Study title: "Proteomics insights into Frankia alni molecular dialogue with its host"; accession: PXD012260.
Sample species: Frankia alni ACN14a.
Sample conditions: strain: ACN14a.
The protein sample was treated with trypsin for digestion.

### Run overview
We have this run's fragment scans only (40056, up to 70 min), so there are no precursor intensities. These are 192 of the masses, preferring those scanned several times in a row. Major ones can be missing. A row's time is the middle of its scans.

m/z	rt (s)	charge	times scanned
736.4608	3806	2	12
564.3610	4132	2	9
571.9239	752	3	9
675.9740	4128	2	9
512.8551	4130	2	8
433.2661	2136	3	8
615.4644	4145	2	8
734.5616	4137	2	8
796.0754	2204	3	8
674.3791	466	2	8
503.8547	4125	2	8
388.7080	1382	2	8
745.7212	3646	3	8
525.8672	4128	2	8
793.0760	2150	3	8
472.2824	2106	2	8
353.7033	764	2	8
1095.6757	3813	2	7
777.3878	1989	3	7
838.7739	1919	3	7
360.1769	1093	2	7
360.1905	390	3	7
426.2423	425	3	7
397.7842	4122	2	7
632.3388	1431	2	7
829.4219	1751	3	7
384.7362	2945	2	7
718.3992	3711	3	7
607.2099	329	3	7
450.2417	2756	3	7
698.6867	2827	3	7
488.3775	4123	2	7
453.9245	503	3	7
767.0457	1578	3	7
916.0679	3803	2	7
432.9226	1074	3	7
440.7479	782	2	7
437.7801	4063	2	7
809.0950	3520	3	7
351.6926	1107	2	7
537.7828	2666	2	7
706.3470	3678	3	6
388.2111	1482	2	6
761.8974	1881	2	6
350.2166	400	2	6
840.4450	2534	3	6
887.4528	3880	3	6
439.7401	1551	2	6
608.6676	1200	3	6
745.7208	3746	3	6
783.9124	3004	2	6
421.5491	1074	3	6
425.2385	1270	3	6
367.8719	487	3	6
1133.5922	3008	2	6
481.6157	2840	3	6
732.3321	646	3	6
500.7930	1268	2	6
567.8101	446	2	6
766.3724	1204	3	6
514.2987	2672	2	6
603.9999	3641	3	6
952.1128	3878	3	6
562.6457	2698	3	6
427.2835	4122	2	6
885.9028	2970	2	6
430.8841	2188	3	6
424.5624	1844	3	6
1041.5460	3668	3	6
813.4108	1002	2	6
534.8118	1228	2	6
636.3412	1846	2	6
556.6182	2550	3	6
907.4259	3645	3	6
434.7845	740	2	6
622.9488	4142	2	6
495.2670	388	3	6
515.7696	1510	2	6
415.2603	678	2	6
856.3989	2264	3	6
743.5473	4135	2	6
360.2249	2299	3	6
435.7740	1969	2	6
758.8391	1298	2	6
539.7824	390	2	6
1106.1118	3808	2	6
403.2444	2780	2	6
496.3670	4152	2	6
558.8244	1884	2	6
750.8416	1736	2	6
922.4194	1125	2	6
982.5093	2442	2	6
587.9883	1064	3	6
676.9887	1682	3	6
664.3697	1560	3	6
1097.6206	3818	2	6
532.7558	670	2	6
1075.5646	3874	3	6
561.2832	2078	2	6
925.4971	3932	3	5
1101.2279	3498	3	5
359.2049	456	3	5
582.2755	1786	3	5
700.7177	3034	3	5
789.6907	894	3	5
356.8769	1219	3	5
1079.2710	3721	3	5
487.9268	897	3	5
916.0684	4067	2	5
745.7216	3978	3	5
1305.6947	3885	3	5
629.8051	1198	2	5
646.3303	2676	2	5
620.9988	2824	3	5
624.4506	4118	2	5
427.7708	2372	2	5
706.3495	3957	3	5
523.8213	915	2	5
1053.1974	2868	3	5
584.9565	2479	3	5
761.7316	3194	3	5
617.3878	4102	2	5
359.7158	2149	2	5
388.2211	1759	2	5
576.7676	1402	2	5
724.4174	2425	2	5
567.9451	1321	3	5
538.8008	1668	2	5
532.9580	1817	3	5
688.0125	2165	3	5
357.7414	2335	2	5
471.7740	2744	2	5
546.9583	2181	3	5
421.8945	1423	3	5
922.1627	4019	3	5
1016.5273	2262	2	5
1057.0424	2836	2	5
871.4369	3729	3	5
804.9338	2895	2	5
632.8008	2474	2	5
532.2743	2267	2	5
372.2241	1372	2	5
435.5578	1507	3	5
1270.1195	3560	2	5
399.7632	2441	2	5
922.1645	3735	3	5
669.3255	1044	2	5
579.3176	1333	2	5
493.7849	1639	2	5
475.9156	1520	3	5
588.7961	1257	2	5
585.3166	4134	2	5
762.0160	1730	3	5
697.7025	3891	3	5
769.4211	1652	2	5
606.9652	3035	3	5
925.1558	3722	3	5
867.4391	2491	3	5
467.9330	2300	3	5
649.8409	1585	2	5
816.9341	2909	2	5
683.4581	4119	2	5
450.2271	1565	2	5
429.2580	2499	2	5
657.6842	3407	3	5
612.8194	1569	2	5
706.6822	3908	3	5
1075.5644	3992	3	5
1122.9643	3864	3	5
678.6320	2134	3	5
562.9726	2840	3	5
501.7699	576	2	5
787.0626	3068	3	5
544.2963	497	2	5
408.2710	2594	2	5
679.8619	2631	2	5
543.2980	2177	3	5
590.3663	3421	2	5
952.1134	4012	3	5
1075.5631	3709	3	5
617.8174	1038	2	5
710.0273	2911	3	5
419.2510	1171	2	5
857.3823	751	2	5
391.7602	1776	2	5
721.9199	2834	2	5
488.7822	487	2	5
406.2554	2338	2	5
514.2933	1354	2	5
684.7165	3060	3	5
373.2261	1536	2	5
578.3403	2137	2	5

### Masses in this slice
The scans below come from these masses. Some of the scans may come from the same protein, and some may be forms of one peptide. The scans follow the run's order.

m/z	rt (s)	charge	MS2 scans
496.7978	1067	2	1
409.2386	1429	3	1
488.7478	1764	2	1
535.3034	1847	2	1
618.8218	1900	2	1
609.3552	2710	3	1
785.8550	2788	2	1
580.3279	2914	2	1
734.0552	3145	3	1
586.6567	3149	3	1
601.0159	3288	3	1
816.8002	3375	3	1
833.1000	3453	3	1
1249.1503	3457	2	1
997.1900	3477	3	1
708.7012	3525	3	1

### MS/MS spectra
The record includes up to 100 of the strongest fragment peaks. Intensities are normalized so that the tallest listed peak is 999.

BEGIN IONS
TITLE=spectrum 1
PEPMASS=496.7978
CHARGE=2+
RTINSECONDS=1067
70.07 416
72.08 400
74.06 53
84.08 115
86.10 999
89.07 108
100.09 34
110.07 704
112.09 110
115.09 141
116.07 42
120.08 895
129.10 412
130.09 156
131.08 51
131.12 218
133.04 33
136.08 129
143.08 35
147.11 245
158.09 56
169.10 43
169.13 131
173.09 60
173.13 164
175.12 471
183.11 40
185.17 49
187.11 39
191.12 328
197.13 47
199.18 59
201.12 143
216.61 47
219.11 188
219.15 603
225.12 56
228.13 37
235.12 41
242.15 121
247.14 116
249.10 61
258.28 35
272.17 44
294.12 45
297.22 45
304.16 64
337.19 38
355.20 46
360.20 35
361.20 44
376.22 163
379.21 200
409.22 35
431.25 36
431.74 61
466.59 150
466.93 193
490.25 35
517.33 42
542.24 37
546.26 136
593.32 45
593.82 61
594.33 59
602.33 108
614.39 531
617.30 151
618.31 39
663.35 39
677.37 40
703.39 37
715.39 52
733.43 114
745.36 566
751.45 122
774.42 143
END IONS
Fragment ions: 70.07 -> imm. P | 72.08 -> imm. V | 84.08 -> imm. K-NH3 | 86.10 -> imm. L/I | 110.07 -> imm. H | 129.10 -> y(1)-H2O | 130.09 -> y(1)-NH3 | 147.11 -> y(1) | 225.12 -> b(2)-NH3 | 242.15 -> b(2) | 355.20 -> int PASV | 361.20 -> b(3)-H2O | 376.22 -> y(7)^2 | 379.21 -> b(3) | 431.25 -> y(8)-H2O^2 | 431.74 -> y(8)-NH3^2 | 517.33 -> y(5) | 614.39 -> y(6) | 715.39 -> b(7)-H2O | 751.45 -> y(7)
Rank 1: IQHPASVLK
Posterior probability: 95%
Another precursor seems to contribute: FVGAAGEANR/2 at m/z 496.25, with 175.12 -> y(1) | 247.14 -> b(2) | 304.16 -> b(3) | 546.26 -> y(5) | 617.30 -> y(6) | 745.36 -> y(8)

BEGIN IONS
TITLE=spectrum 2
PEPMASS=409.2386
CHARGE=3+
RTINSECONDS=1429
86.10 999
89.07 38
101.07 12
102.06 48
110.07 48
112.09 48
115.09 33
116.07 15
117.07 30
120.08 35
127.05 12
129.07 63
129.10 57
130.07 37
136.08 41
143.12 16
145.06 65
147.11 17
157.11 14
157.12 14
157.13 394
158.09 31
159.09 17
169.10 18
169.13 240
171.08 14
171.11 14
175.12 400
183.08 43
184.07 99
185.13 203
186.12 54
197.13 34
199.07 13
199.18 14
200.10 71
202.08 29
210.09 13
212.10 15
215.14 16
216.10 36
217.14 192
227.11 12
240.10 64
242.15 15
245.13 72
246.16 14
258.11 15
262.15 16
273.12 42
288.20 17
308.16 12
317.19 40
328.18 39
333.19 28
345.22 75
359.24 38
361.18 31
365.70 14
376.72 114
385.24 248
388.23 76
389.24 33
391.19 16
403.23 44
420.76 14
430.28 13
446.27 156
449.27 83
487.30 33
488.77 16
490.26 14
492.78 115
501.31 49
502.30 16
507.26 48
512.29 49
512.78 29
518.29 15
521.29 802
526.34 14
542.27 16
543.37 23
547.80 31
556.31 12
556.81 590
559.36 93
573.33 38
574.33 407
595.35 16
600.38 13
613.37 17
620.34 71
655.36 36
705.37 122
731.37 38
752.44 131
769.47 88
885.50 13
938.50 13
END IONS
Fragment ions: 86.10 -> imm. L/I | 101.07 -> int AG-CO | 102.06 -> imm. E | 112.09 -> imm. R-NH3 | 117.07 -> int GS-CO | 127.05 -> int GS-H2O | 129.07 -> int AG | 145.06 -> int GS | 157.11 -> y(1)-H2O | 157.13 -> a(2) | 158.09 -> y(1)-NH3 | 169.10 -> int AP | 175.12 -> y(1) | 184.07 -> int GSG-H2O | 185.13 -> b(2) | 202.08 -> int GSG | 216.10 -> int AGS | 242.15 -> b(3) | 273.12 -> int AGSG | 376.72 -> y(6)-NH3^2 | 385.24 -> y(6)^2 | 420.76 -> y(7)^2 | 449.27 -> y(8)^2 | 492.78 -> y(9)^2 | 512.29 -> y(10)-H2O^2 | 512.78 -> y(10)-NH3^2 | 521.29 -> y(10)^2 | 526.34 -> y(4)-NH3 | 547.80 -> y(11)-H2O^2 | 556.81 -> y(11)^2 | 752.44 -> y(6)-NH3 | 769.47 -> y(6)
Rank 1: LAGSGAPELVRR
Posterior probability: 99%

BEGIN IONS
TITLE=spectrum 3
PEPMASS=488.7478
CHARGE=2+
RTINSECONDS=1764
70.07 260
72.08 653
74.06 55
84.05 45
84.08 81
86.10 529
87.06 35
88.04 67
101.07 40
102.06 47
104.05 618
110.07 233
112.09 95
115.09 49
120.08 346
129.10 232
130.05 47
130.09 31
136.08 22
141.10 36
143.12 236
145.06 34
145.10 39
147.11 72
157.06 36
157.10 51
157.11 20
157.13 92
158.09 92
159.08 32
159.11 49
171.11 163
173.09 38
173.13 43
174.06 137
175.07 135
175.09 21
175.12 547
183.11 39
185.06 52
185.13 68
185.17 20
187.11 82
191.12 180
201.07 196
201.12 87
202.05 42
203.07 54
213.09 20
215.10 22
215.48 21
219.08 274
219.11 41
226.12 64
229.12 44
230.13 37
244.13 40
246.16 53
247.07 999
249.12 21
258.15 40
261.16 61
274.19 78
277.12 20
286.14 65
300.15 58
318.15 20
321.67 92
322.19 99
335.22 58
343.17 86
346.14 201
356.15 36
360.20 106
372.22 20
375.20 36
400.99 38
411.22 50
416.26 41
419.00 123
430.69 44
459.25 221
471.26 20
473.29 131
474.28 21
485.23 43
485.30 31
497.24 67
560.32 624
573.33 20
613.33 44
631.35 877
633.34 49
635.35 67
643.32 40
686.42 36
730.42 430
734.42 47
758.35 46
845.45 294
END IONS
Fragment ions: -
Rank 1: no confident match

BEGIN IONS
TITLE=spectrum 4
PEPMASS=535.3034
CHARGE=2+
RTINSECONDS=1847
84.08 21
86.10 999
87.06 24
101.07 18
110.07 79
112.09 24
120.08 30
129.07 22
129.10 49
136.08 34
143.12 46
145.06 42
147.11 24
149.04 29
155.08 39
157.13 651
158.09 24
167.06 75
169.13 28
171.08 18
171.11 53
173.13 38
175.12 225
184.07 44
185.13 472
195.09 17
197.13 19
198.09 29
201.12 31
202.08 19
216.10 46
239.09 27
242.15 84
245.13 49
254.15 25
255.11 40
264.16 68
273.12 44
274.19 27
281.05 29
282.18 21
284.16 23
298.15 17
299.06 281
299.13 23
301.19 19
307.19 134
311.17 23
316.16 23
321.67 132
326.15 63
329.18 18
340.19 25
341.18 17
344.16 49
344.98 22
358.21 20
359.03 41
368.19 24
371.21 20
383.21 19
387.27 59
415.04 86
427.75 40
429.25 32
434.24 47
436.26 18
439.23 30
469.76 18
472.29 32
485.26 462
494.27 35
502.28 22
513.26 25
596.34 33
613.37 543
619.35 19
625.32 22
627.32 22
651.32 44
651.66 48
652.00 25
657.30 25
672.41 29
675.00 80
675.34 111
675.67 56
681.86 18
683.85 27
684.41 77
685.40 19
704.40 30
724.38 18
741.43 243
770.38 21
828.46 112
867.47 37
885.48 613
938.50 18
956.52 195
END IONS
Compared with scan 2, the neutral mass is about 156.10 Da lighter. Shared peaks include that scan's b(2), b(3) and y(1). Moved by the same mass, divided by the ion's charge: that scan's y(6) to 613.37 (y(5) here), y(6)^2 to 307.19 (y(5)^2 here).
Fragment ions: 86.10 -> imm. L/I | 101.07 -> int AG-CO | 112.09 -> imm. R-NH3 | 129.07 -> int AG | 145.06 -> int GS | 157.13 -> a(2) | 158.09 -> y(1)-NH3 | 175.12 -> y(1) | 184.07 -> int GSG-H2O | 185.13 -> b(2) | 198.09 -> int AGS-H2O | 202.08 -> int GSG | 216.10 -> int AGS | 242.15 -> b(3) | 273.12 -> int AGSG | 274.19 -> y(2) | 301.19 -> a(4) | 307.19 -> y(5)^2 | 311.17 -> b(4)-H2O | 329.18 -> b(4) | 340.19 -> int PEL | 368.19 -> b(5)-H2O | 387.27 -> y(3) | 434.24 -> y(9)-H2O^2 | 439.23 -> b(6)-H2O | 469.76 -> y(10)-H2O^2 | 596.34 -> y(5)-NH3 | 613.37 -> y(5) | 684.41 -> y(6) | 741.43 -> y(7) | 828.46 -> y(8) | 867.47 -> y(9)-H2O | 885.48 -> y(9) | 938.50 -> y(10)-H2O | 956.52 -> y(10)
Rank 1: LAGSGAPELVR
Posterior probability: 99%

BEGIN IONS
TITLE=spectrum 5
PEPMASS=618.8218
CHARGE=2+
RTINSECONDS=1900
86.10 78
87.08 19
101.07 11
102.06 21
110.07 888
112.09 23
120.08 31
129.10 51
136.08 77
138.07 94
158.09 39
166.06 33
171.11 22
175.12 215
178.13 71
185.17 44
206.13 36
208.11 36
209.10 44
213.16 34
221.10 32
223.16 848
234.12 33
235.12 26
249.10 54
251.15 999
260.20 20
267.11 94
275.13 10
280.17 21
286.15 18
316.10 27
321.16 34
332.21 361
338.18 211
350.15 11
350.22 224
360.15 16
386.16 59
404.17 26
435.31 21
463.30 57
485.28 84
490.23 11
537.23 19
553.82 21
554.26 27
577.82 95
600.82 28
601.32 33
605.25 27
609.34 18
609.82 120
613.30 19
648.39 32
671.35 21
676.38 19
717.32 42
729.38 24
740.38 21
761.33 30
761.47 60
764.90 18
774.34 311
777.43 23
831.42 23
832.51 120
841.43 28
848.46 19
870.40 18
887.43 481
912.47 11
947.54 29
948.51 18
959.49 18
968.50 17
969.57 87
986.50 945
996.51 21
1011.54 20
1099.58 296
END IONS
Fragment ions: 86.10 -> imm. L/I | 102.06 -> imm. E | 110.07 -> imm. H | 112.09 -> imm. R-NH3 | 136.08 -> imm. Y | 158.09 -> y(1)-NH3 | 171.11 -> int IG | 175.12 -> y(1) | 185.17 -> int LV-CO | 213.16 -> int LV | 223.16 -> a(2) | 251.15 -> b(2) | 321.16 -> y(2)-NH3 | 332.21 -> b(3)-H2O | 338.18 -> y(2) | 350.22 -> b(3) | 435.31 -> a(4) | 463.30 -> b(4) | 537.23 -> y(4)-NH3 | 554.26 -> y(4) | 609.82 -> precursor-H2O^2 | 717.32 -> y(5) | 774.34 -> y(6) | 870.40 -> y(7)-NH3 | 887.43 -> y(7) | 986.50 -> y(8) | 1099.58 -> y(9)
Rank 1: HLVIGYSEYR
Posterior probability: 99%

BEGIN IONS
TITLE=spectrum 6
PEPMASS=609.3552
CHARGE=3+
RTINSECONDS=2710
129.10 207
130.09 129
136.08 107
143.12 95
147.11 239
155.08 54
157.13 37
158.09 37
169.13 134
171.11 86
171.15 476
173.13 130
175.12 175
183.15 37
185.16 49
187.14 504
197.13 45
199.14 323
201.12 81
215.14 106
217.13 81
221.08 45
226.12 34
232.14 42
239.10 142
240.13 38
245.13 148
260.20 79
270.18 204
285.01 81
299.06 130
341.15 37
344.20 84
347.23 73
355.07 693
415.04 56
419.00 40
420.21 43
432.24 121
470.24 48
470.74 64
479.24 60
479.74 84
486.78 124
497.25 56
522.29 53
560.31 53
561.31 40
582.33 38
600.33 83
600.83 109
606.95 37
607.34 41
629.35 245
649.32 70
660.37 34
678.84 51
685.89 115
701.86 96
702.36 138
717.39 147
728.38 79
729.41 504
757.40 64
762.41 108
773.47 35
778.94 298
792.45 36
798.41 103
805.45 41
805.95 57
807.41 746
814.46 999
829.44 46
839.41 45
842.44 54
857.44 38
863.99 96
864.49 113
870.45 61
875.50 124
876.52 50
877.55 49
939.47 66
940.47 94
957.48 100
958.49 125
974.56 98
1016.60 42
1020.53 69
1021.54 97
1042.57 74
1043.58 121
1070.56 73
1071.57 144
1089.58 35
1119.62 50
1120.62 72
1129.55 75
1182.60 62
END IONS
Fragment ions: 158.09 -> y(1)-NH3 | 171.15 -> a(2) | 175.12 -> y(1) | 199.14 -> b(2) | 270.18 -> b(3) | 486.78 -> y(9)^2 | 600.83 -> y(11)^2 | 629.35 -> y(12)^2 | 685.89 -> y(13)^2 | 717.39 -> y(7) | 729.41 -> y(14)^2 | 778.94 -> y(15)^2 | 805.45 -> y(16)-H2O^2 | 805.95 -> y(16)-NH3^2 | 814.46 -> y(16)^2 | 863.99 -> y(17)^2 | 864.49 -> y(17)^2 13C | 1070.56 -> y(10)-NH3
Rank 1: VVAVSLGLDRVPGTTVSR
Posterior probability: 99%

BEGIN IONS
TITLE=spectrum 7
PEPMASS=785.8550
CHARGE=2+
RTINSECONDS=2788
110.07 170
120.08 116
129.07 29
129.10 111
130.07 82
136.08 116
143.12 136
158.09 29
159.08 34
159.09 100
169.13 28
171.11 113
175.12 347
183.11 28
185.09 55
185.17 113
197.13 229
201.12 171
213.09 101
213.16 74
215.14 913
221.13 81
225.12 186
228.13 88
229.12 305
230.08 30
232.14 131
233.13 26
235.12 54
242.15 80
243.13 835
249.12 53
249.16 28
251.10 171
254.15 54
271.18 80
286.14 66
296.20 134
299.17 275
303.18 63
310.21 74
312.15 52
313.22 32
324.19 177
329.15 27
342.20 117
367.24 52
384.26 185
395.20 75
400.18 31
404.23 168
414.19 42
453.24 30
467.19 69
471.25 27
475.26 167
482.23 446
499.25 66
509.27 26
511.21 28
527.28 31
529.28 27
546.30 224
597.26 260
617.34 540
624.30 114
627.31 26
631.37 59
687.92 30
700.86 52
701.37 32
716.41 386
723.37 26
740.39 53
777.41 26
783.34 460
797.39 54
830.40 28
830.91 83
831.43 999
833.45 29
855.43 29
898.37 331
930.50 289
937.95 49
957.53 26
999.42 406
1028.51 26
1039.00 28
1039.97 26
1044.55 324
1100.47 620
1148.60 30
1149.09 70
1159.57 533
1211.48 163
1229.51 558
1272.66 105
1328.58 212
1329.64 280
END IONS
Fragment ions: 136.08 -> imm. Y | 158.09 -> y(1)-NH3 | 159.09 -> imm. W | 175.12 -> y(1) | 185.17 -> int LV-CO | 201.12 -> int VE-CO | 213.16 -> int LV | 215.14 -> a(2) | 225.12 -> b(2)-H2O | 229.12 -> int VE | 232.14 -> y(2) | 243.13 -> b(2) | 251.10 -> int SY | 324.19 -> b(3)-H2O | 342.20 -> b(3) | 395.20 -> y(3) | 453.24 -> b(4)-H2O | 471.25 -> b(4) | 482.23 -> y(4) | 597.26 -> y(5) | 783.34 -> y(6) | 898.37 -> y(7) | 999.42 -> y(8) | 1100.47 -> y(9) | 1229.51 -> y(10) | 1328.58 -> y(11)
Rank 1: ELVETTDWDSYGR
Posterior probability: 99%
Another precursor seems to contribute: AGIGLDNVDVAAATQR/2 at m/z 785.91, with 129.07 -> b(2) | 242.15 -> b(3) | 299.17 -> b(4) | 303.18 -> y(2) | 404.23 -> y(3) | 475.26 -> y(4) | 527.28 -> b(6) | 546.30 -> y(5) | 617.34 -> y(6) | 716.41 -> y(7) | 740.39 -> b(8) | 831.43 -> y(8) | 930.50 -> y(9) | 1044.55 -> y(10) | 1159.57 -> y(11) | 1272.66 -> y(12)

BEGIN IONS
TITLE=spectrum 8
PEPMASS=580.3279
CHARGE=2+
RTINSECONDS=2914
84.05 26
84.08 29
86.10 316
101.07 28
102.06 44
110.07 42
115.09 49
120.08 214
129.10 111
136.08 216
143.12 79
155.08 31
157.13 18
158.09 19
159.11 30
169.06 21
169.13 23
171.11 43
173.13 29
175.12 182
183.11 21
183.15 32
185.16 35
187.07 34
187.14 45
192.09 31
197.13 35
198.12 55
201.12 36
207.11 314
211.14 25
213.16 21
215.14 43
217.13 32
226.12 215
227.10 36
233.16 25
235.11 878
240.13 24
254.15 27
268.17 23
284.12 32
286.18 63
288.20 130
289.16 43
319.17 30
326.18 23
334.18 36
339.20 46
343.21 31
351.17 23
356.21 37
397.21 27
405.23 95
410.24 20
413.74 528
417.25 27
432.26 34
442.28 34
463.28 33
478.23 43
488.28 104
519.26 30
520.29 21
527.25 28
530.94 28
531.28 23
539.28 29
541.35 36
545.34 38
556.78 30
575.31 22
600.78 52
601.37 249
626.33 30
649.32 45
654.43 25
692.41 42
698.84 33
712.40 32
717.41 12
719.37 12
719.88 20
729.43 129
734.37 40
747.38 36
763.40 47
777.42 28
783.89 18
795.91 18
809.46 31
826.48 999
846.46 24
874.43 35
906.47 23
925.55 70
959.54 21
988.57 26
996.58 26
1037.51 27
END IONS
Fragment ions: 84.05 -> imm. E-H2O | 86.10 -> imm. L/I | 101.07 -> imm. Q | 102.06 -> imm. E | 136.08 -> imm. Y | 143.12 -> int AV-CO | 158.09 -> y(1)-NH3 | 169.13 -> int VP-CO | 171.11 -> int AV | 175.12 -> y(1) | 197.13 -> int VP | 198.12 -> int PQ-CO | 207.11 -> a(2) | 226.12 -> int PQ | 235.11 -> b(2) | 268.17 -> int AVP | 288.20 -> y(2) | 334.18 -> b(3) | 339.20 -> int PQL | 356.21 -> y(6)-H2O^2 | 405.23 -> y(7)-NH3^2 | 410.24 -> int PQLA | 413.74 -> y(7)^2 | 417.25 -> y(3) | 463.28 -> y(8)^2 | 488.28 -> y(4) | 539.28 -> int PQLAE | 601.37 -> y(5) | 712.40 -> y(6)-NH3 | 729.43 -> y(6) | 809.46 -> y(7)-NH3 | 826.48 -> y(7) | 925.55 -> y(8) | 996.58 -> y(9)
Rank 1: YAVPQLAELR
Posterior probability: 99%

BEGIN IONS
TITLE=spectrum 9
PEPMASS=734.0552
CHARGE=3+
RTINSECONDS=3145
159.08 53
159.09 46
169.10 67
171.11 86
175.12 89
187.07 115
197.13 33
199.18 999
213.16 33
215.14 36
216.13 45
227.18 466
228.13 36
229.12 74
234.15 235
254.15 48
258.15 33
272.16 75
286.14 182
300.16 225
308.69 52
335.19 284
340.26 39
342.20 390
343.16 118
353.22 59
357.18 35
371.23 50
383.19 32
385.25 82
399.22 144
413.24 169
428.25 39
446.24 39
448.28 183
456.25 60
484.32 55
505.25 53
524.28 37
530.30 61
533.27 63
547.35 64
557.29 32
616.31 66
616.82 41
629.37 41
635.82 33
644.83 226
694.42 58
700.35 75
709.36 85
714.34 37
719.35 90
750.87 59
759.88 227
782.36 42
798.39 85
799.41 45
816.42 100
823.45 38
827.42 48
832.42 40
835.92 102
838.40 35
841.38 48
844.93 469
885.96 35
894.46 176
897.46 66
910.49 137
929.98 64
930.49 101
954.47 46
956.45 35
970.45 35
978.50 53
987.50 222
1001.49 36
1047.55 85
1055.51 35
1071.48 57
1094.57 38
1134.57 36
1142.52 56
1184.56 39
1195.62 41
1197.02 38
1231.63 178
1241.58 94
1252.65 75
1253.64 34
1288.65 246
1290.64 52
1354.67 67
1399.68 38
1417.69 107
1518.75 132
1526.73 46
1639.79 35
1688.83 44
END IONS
Fragment ions: 159.08 -> int DA-CO | 159.09 -> y(3)-H2O^2 | 171.11 -> int AV | 187.07 -> int DA | 197.13 -> int LT-H2O | 199.18 -> a(2) | 213.16 -> int VL | 215.14 -> int LT | 216.13 -> y(2)-H2O | 227.18 -> b(2) | 228.13 -> int AVG | 229.12 -> int LD | 234.15 -> y(2) | 254.15 -> int GLT-H2O | 272.16 -> int GLT | 286.14 -> int DAV | 300.16 -> int LDA | 335.19 -> y(3) | 342.20 -> b(3) | 343.16 -> int DAVG | 371.23 -> int VGLT | 385.25 -> a(4) | 399.22 -> int LDAV | 413.24 -> b(4) | 448.28 -> y(4) | 524.28 -> y(9)^2 | 547.35 -> y(5) | 616.31 -> y(11)^2 | 635.82 -> y(12)-H2O^2 | 644.83 -> y(12)^2 | 694.42 -> y(6) | 700.35 -> y(13)-H2O^2 | 709.36 -> y(13)^2 | 750.87 -> y(14)-H2O^2 | 759.88 -> y(14)^2 | 816.42 -> y(15)^2 | 823.45 -> y(7) | 827.42 -> b(16)^2 | 835.92 -> y(16)-H2O^2 | 844.93 -> y(16)^2 | 885.96 -> y(17)-NH3^2 | 894.46 -> y(17)^2 | 910.49 -> y(8) | 929.98 -> y(18)^2 | 930.49 -> y(18)^2 13C | 978.50 -> y(19)-H2O^2 | 987.50 -> y(19)^2 | 1047.55 -> y(9) | 1134.57 -> y(10) | 1231.63 -> y(11) | 1288.65 -> y(12) | 1399.68 -> y(13)-H2O | 1417.69 -> y(13) | 1518.75 -> y(14)
Rank 1: LLDAVGLTEGPSHSEFVLTSK
Posterior probability: 99%

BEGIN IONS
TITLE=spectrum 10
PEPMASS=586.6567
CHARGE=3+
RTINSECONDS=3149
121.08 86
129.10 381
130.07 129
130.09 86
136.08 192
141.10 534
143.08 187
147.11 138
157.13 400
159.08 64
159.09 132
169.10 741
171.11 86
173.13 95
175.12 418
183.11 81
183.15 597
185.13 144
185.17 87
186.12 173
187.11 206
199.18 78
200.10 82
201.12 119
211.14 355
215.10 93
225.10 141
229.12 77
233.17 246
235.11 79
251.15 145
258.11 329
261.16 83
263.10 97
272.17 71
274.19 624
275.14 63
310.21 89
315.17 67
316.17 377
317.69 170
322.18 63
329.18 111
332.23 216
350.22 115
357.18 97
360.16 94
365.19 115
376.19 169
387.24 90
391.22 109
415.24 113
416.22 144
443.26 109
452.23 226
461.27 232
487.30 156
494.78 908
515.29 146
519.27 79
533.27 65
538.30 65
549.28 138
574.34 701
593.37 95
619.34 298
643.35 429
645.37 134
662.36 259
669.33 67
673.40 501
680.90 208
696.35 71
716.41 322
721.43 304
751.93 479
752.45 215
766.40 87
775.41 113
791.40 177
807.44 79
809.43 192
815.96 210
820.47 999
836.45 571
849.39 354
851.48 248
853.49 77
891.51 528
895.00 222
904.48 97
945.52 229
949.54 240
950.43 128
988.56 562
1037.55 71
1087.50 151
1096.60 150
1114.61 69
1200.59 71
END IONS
Fragment ions: 129.10 -> y(1)-H2O | 130.09 -> y(1)-NH3 | 147.11 -> y(1) | 275.14 -> b(5)^2 | 332.23 -> y(3) | 365.19 -> b(3) | 443.26 -> y(4)-H2O | 452.23 -> b(4) | 461.27 -> y(4) | 519.27 -> b(9)^2 | 549.28 -> b(5) | 662.36 -> b(6) | 721.43 -> y(6) | 809.43 -> b(7) | 836.45 -> y(7) | 949.54 -> y(8) | 1037.55 -> b(9) | 1096.60 -> y(9)
Rank 1: LNHSPIFLDFLEGKK
Posterior probability: 90%

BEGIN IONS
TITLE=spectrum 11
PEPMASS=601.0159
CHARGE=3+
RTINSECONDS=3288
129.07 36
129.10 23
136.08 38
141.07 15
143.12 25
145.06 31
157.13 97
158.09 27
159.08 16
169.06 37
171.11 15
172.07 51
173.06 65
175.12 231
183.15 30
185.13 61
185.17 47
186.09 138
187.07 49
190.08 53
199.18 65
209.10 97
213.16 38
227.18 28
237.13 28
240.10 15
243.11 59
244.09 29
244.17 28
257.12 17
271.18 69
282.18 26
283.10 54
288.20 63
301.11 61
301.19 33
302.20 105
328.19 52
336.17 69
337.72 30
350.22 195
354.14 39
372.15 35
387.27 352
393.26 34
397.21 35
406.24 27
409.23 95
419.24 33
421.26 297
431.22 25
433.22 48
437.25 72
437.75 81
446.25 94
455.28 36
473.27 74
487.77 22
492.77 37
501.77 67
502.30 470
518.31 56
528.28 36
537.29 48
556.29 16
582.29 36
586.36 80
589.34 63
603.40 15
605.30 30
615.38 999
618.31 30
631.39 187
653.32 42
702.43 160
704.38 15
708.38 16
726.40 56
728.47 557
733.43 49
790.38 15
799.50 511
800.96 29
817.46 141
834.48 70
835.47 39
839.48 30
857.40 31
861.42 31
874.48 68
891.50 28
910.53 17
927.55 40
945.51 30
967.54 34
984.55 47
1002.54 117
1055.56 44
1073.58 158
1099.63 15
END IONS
Fragment ions: 145.06 -> int DG-CO | 157.13 -> int IA-CO | 158.09 -> y(1)-NH3 | 159.08 -> int AD-CO | 173.06 -> int DG | 175.12 -> y(1) | 185.13 -> int IA | 185.17 -> a(2) | 186.09 -> int GQ | 187.07 -> int AD | 199.18 -> int IL-CO | 209.10 -> int HA | 213.16 -> b(2) | 227.18 -> int IL | 237.13 -> int VH | 244.09 -> int ADG | 257.12 -> int GQA | 271.18 -> y(2)-NH3 | 282.18 -> int API | 288.20 -> y(2) | 301.11 -> int DGQ | 328.19 -> int LDV | 350.22 -> b(3) | 372.15 -> int ADGQ | 387.27 -> y(3) | 393.26 -> a(4) | 397.21 -> int PIAD | 409.23 -> b(8)^2 | 419.24 -> int HAPI | 421.26 -> b(4) | 437.75 -> b(9)^2 | 455.28 -> y(8)-H2O^2 | 492.77 -> b(10)-H2O^2 | 501.77 -> b(10)^2 | 502.30 -> y(4) | 518.31 -> b(5) | 528.28 -> b(11)-H2O^2 | 537.29 -> b(11)^2 | 582.29 -> int PIADGQ | 603.40 -> a(6) | 615.38 -> y(5) | 631.39 -> b(6) | 702.43 -> b(7) | 728.47 -> y(6) | 799.50 -> y(7) | 817.46 -> b(8) | 835.47 -> y(16)-H2O^2 | 874.48 -> b(9) | 1002.54 -> b(10) | 1055.56 -> b(11)-H2O | 1073.58 -> b(11)
Rank 1: IVHAPIADGQAILDVLR
Posterior probability: 99%
Another precursor seems to contribute: IGFHTLGLQTFLTAGPK/3 at m/z 601.00, with 171.11 -> b(2) | 244.17 -> y(2) | 301.19 -> y(3) | 473.27 -> y(5) | 556.29 -> b(5) | 586.36 -> y(6) | 726.40 -> b(7) | 733.43 -> y(7) | 834.48 -> y(8) | 839.48 -> b(8) | 967.54 -> b(9)

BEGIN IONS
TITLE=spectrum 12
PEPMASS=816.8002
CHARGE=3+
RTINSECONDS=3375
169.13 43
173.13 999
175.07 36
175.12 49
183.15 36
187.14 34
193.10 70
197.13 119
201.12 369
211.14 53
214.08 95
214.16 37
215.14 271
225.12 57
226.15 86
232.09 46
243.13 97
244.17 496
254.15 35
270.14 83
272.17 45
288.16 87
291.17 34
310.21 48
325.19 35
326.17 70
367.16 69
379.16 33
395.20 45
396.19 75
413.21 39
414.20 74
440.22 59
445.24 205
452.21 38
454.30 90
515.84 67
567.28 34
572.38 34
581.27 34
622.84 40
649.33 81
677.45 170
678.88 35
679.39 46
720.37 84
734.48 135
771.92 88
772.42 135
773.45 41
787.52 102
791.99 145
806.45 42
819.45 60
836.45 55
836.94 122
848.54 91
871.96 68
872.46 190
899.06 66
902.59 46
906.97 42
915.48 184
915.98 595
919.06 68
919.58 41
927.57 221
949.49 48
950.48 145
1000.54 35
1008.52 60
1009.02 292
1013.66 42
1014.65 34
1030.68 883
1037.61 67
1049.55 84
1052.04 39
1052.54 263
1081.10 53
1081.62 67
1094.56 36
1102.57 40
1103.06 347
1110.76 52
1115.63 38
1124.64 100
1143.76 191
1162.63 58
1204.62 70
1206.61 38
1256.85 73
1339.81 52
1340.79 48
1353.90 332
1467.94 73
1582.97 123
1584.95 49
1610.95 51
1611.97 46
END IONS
Fragment ions: 173.13 -> a(2) | 175.07 -> int SS | 183.15 -> int PL-CO | 187.14 -> int TI-CO | 197.13 -> int TI-H2O | 201.12 -> b(2) | 211.14 -> int PL | 214.08 -> int SSG-H2O | 215.14 -> int TI | 226.15 -> y(2)-H2O | 232.09 -> int SSG | 244.17 -> y(2) | 270.14 -> b(3)-H2O | 288.16 -> b(3) | 325.19 -> int NPL | 379.16 -> int GYGT | 414.20 -> b(5)-H2O | 440.22 -> int IDNP | 454.30 -> y(4) | 515.84 -> y(9)^2 | 572.38 -> y(10)^2 | 677.45 -> y(12)^2 | 734.48 -> y(13)^2 | 791.99 -> y(14)^2 | 848.54 -> y(15)^2 | 899.06 -> y(16)^2 | 919.06 -> y(17)-NH3^2 | 927.57 -> y(17)^2 | 1013.66 -> y(9)-NH3 | 1030.68 -> y(9) | 1037.61 -> y(19)^2 | 1115.63 -> y(21)-H2O^2 | 1124.64 -> y(21)^2 | 1143.76 -> y(10) | 1256.85 -> y(11) | 1353.90 -> y(12) | 1467.94 -> y(13) | 1582.97 -> y(14)
Rank 1: SISSGYGTIDNPLLPLRPLPLPK
Posterior probability: 99%

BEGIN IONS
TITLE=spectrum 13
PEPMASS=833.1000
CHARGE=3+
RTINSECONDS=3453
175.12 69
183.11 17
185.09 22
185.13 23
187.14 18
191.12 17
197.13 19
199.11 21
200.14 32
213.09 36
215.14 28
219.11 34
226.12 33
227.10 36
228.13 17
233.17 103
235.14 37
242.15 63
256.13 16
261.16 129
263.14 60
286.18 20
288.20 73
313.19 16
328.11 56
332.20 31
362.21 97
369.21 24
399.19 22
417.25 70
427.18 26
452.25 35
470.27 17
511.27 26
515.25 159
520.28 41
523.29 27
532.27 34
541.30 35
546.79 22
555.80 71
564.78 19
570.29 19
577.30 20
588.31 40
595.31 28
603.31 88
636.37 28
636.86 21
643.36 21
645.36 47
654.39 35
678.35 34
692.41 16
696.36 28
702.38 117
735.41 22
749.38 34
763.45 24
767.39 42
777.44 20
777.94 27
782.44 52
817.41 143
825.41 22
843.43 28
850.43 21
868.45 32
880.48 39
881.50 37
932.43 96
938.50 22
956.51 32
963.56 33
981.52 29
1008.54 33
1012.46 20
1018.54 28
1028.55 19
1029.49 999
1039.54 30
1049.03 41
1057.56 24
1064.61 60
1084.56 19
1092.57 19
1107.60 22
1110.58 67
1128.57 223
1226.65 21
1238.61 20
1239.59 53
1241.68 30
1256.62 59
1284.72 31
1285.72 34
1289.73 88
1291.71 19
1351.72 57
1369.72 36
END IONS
Fragment ions: 175.12 -> y(1) | 185.09 -> int PD-CO | 185.13 -> int AI | 187.14 -> int LT-CO | 197.13 -> int VP | 199.11 -> int TP | 200.14 -> int QV-CO | 213.09 -> int PD | 215.14 -> int LT | 227.10 -> int PE | 228.13 -> int QV | 233.17 -> a(2) | 242.15 -> int IQ | 256.13 -> int PGT | 261.16 -> b(2) | 286.18 -> int ITA | 288.20 -> y(2) | 313.19 -> int AIQ | 328.11 -> int PDD | 362.21 -> b(3) | 369.21 -> int PGTI | 417.25 -> y(3) | 427.18 -> int VPDD | 515.25 -> y(9)^2 | 532.27 -> y(4) | 541.30 -> int PGTITA | 564.78 -> y(10)^2 | 570.29 -> b(5)-H2O | 588.31 -> b(5) | 603.31 -> y(5) | 702.38 -> y(6) | 817.41 -> y(7) | 825.41 -> b(8)-H2O | 843.43 -> b(8) | 932.43 -> y(8) | 938.50 -> b(9)-H2O | 956.51 -> b(9) | 1012.46 -> y(9)-NH3 | 1029.49 -> y(9) | 1039.54 -> b(10)-H2O | 1057.56 -> b(10) | 1110.58 -> b(11)-H2O | 1239.59 -> y(11)-NH3 | 1241.68 -> b(12) | 1256.62 -> y(11) | 1351.72 -> b(13)-H2O
Rank 1: FLTPEPGTITAIQVPDDVADEIR
Posterior probability: 99%

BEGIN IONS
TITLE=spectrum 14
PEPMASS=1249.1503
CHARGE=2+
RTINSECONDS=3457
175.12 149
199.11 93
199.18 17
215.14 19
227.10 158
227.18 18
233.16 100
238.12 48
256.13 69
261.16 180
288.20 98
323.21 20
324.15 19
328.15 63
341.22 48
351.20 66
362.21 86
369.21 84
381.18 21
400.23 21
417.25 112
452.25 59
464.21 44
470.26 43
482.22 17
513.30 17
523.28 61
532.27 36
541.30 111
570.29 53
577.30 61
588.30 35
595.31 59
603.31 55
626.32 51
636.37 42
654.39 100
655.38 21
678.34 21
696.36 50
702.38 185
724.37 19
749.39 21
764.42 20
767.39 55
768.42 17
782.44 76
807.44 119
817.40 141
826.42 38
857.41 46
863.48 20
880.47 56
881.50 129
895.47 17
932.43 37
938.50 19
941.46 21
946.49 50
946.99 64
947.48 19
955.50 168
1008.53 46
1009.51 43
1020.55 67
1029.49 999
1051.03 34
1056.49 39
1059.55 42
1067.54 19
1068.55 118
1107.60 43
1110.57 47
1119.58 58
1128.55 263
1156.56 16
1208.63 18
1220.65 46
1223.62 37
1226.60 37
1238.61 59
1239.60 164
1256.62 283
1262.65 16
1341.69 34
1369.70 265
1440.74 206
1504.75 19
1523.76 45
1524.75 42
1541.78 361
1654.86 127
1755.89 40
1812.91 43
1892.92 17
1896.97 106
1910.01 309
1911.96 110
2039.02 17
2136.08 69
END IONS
Same neutral mass as scan 13, at another charge and at about the same time. The peaks in common include scan 13's y(3), y(4), y(5), y(6), y(7), y(8), y(9) and y(11).
Fragment ions: 175.12 -> y(1) | 199.11 -> int TP | 215.14 -> int LT | 227.10 -> int PE | 233.16 -> a(2) | 238.12 -> int PGT-H2O | 256.13 -> int PGT | 261.16 -> b(2) | 288.20 -> y(2) | 324.15 -> int PEP | 328.15 -> int TPE | 341.22 -> int IQV | 362.21 -> b(3) | 369.21 -> int PGTI | 381.18 -> int PEPG | 417.25 -> y(3) | 532.27 -> y(4) | 541.30 -> int PGTITA | 570.29 -> b(5)-H2O | 588.30 -> b(5) | 595.31 -> int PEPGTI | 603.31 -> y(5) | 702.38 -> y(6) | 724.37 -> b(7)-H2O | 817.40 -> y(7) | 932.43 -> y(8) | 938.50 -> b(9)-H2O | 946.49 -> y(18)-H2O^2 | 946.99 -> y(18)-NH3^2 | 955.50 -> y(18)^2 | 1029.49 -> y(9) | 1059.55 -> y(20)-H2O^2 | 1068.55 -> y(20)^2 | 1128.55 -> y(10) | 1238.61 -> y(11)-H2O | 1239.60 -> y(11)-NH3 | 1256.62 -> y(11) | 1369.70 -> y(12) | 1440.74 -> y(13) | 1523.76 -> y(14)-H2O | 1524.75 -> y(14)-NH3 | 1541.78 -> y(14) | 1654.86 -> y(15) | 2039.02 -> y(19) | 2136.08 -> y(20)
Rank 1: FLTPEPGTITAIQVPDDVADEIR
Posterior probability: 99%

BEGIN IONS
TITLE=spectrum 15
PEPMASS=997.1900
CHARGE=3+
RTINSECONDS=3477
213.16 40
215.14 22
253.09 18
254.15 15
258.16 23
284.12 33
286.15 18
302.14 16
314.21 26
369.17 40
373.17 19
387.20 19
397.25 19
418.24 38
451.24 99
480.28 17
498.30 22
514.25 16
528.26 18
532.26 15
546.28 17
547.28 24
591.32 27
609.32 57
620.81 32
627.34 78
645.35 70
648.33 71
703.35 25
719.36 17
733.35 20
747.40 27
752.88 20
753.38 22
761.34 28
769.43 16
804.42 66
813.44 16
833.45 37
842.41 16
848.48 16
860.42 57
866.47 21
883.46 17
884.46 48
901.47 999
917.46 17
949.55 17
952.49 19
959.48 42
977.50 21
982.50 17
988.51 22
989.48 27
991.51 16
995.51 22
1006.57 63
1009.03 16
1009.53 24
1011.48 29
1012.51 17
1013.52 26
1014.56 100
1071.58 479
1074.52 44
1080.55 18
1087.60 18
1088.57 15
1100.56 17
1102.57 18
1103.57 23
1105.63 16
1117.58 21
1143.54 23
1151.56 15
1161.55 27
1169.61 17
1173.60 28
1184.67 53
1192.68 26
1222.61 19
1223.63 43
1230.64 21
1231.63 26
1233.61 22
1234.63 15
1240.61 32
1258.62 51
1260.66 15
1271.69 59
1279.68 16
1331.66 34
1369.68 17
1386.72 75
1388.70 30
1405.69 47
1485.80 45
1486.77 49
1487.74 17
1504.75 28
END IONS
Fragment ions: 213.16 -> b(2) | 215.14 -> int LT | 254.15 -> int PGV | 284.12 -> int VDS-H2O | 302.14 -> int VDS | 314.21 -> b(3) | 369.17 -> int EPAA | 373.17 -> int DSLG | 418.24 -> y(4) | 451.24 -> y(9)^2 | 498.30 -> b(5)-H2O | 547.28 -> y(5) | 627.34 -> b(6)-H2O | 645.35 -> b(6) | 648.33 -> y(6) | 747.40 -> y(7) | 804.42 -> y(8) | 813.44 -> b(8) | 866.47 -> y(17)^2 | 883.46 -> y(9)-H2O | 901.47 -> y(9) | 991.51 -> precursor-NH3^3 | 995.51 -> b(10)-H2O | 1013.52 -> b(10) | 1014.56 -> y(10) | 1071.58 -> y(11) | 1080.55 -> y(22)-NH3^2 | 1100.56 -> b(11) | 1184.67 -> y(12) | 1240.61 -> b(13)-H2O | 1258.62 -> b(13) | 1271.69 -> y(13) | 1386.72 -> y(14) | 1405.69 -> b(14) | 1485.80 -> y(15) | 1504.75 -> b(15)
Rank 1: VLTTTEPAAESTGFVVDSLGLPGVTEATAR
Posterior probability: 90%

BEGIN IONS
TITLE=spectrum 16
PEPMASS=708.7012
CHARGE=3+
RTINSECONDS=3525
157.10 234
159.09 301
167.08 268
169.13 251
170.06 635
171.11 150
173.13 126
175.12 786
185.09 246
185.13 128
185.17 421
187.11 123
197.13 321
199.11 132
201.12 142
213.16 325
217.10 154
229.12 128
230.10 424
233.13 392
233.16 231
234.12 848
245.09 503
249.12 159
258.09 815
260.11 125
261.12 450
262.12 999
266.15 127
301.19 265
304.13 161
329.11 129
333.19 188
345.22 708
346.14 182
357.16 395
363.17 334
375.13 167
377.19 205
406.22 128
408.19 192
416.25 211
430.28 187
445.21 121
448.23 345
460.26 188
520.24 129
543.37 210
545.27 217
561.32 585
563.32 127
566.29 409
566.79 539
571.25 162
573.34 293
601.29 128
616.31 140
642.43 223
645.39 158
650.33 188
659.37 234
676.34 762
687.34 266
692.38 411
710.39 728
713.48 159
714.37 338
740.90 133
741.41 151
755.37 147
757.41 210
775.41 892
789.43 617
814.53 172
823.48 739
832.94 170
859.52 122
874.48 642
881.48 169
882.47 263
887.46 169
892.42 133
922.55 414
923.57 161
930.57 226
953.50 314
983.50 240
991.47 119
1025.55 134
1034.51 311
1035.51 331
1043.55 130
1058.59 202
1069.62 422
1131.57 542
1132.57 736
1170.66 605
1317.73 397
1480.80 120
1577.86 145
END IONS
Fragment ions: 175.12 -> y(1) | 234.12 -> a(2) | 245.09 -> b(2)-NH3 | 262.12 -> b(2) | 345.22 -> y(3) | 346.14 -> b(3)-NH3 | 363.17 -> b(3) | 408.19 -> int PYF | 445.21 -> int PSPY | 460.26 -> y(4) | 573.34 -> y(5) | 659.37 -> y(11)^2 | 692.38 -> y(6)-H2O | 710.39 -> y(6) | 740.90 -> y(12)^2 | 741.41 -> y(12)^2 13C | 789.43 -> y(13)^2 | 823.48 -> y(7) | 832.94 -> b(14)^2 | 881.48 -> y(15)^2 | 922.55 -> y(8) | 1069.62 -> y(9) | 1170.66 -> y(10) | 1317.73 -> y(11) | 1480.80 -> y(12) | 1577.86 -> y(13)
Rank 1: NFTPSPYFTFVLHIDGLR
Posterior probability: 99%
Another precursor seems to contribute: VIMQDFTGVPC(+57.02)VVDLAAMR/3 at m/z 708.02, with 213.16 -> b(2) | 448.23 -> y(4) | 561.32 -> y(5) | 676.34 -> y(6) | 775.41 -> y(7) | 874.48 -> y(8) | 892.42 -> b(8) | 1034.51 -> y(9) | 1131.57 -> y(10)

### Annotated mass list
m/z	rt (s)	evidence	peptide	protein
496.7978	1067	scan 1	IQHPASVLK	Radical SAM core domain-containing protein (Q0RQT0)
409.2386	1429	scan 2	LAGSGAPELVRR	ATP-grasp domain-containing protein (Q0RGQ7)
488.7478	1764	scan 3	unlabelled	-
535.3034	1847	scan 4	LAGSGAPELVR	ATP-grasp domain-containing protein (Q0RGQ7)
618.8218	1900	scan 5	HLVIGYSEYR	ATP-grasp domain-containing protein (Q0RGQ7)
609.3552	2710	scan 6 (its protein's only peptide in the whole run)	VVAVSLGLDRVPGTTVSR	Beta-ketoadipyl CoA thiolase with thiolase-like domain (Q0RAZ1) (rests on one peptide)
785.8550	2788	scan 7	ELVETTDWDSYGR	Radical SAM core domain-containing protein (Q0RQT0)
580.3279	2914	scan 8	YAVPQLAELR	ATP-grasp domain-containing protein (Q0RGQ7)
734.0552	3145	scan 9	LLDAVGLTEGPSHSEFVLTSK	ATP-grasp domain-containing protein (Q0RGQ7)
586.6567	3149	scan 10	LNHSPIFLDFLEGKK	Radical SAM core domain-containing protein (Q0RQT0)
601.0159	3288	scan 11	IVHAPIADGQAILDVLR	ATP-grasp domain-containing protein (Q0RGQ7)
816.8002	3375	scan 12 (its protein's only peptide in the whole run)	SISSGYGTIDNPLLPLRPLPLPK	Uncharacterized protein (Q0RJL2) (rests on one peptide)
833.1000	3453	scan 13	FLTPEPGTITAIQVPDDVADEIR	ATP-grasp domain-containing protein (Q0RGQ7)
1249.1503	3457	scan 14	FLTPEPGTITAIQVPDDVADEIR	ATP-grasp domain-containing protein (Q0RGQ7)
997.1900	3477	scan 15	VLTTTEPAAESTGFVVDSLGLPGVTEATAR	ATP-grasp domain-containing protein (Q0RGQ7)
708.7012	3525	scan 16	NFTPSPYFTFVLHIDGLR	Radical SAM core domain-containing protein (Q0RQT0)

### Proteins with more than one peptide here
- Scans 1, 7, 10 and 16: 4 peptides of Radical SAM core domain-containing protein (FRAAL1435, Q0RQT0). These scans cover residues 48-56, 118-135, 237-251 and 285-297 of its 334 residues.
- Scans 2, 4, 5, 8, 9, 11, 13, 14 and 15: 8 peptides of ATP-grasp domain-containing protein (FRAAL4687, Q0RGQ7). These scans cover residues 46-62, 73-102, 203-212, 228-237, 243-263, 274-285 and 320-342 of its 417 residues.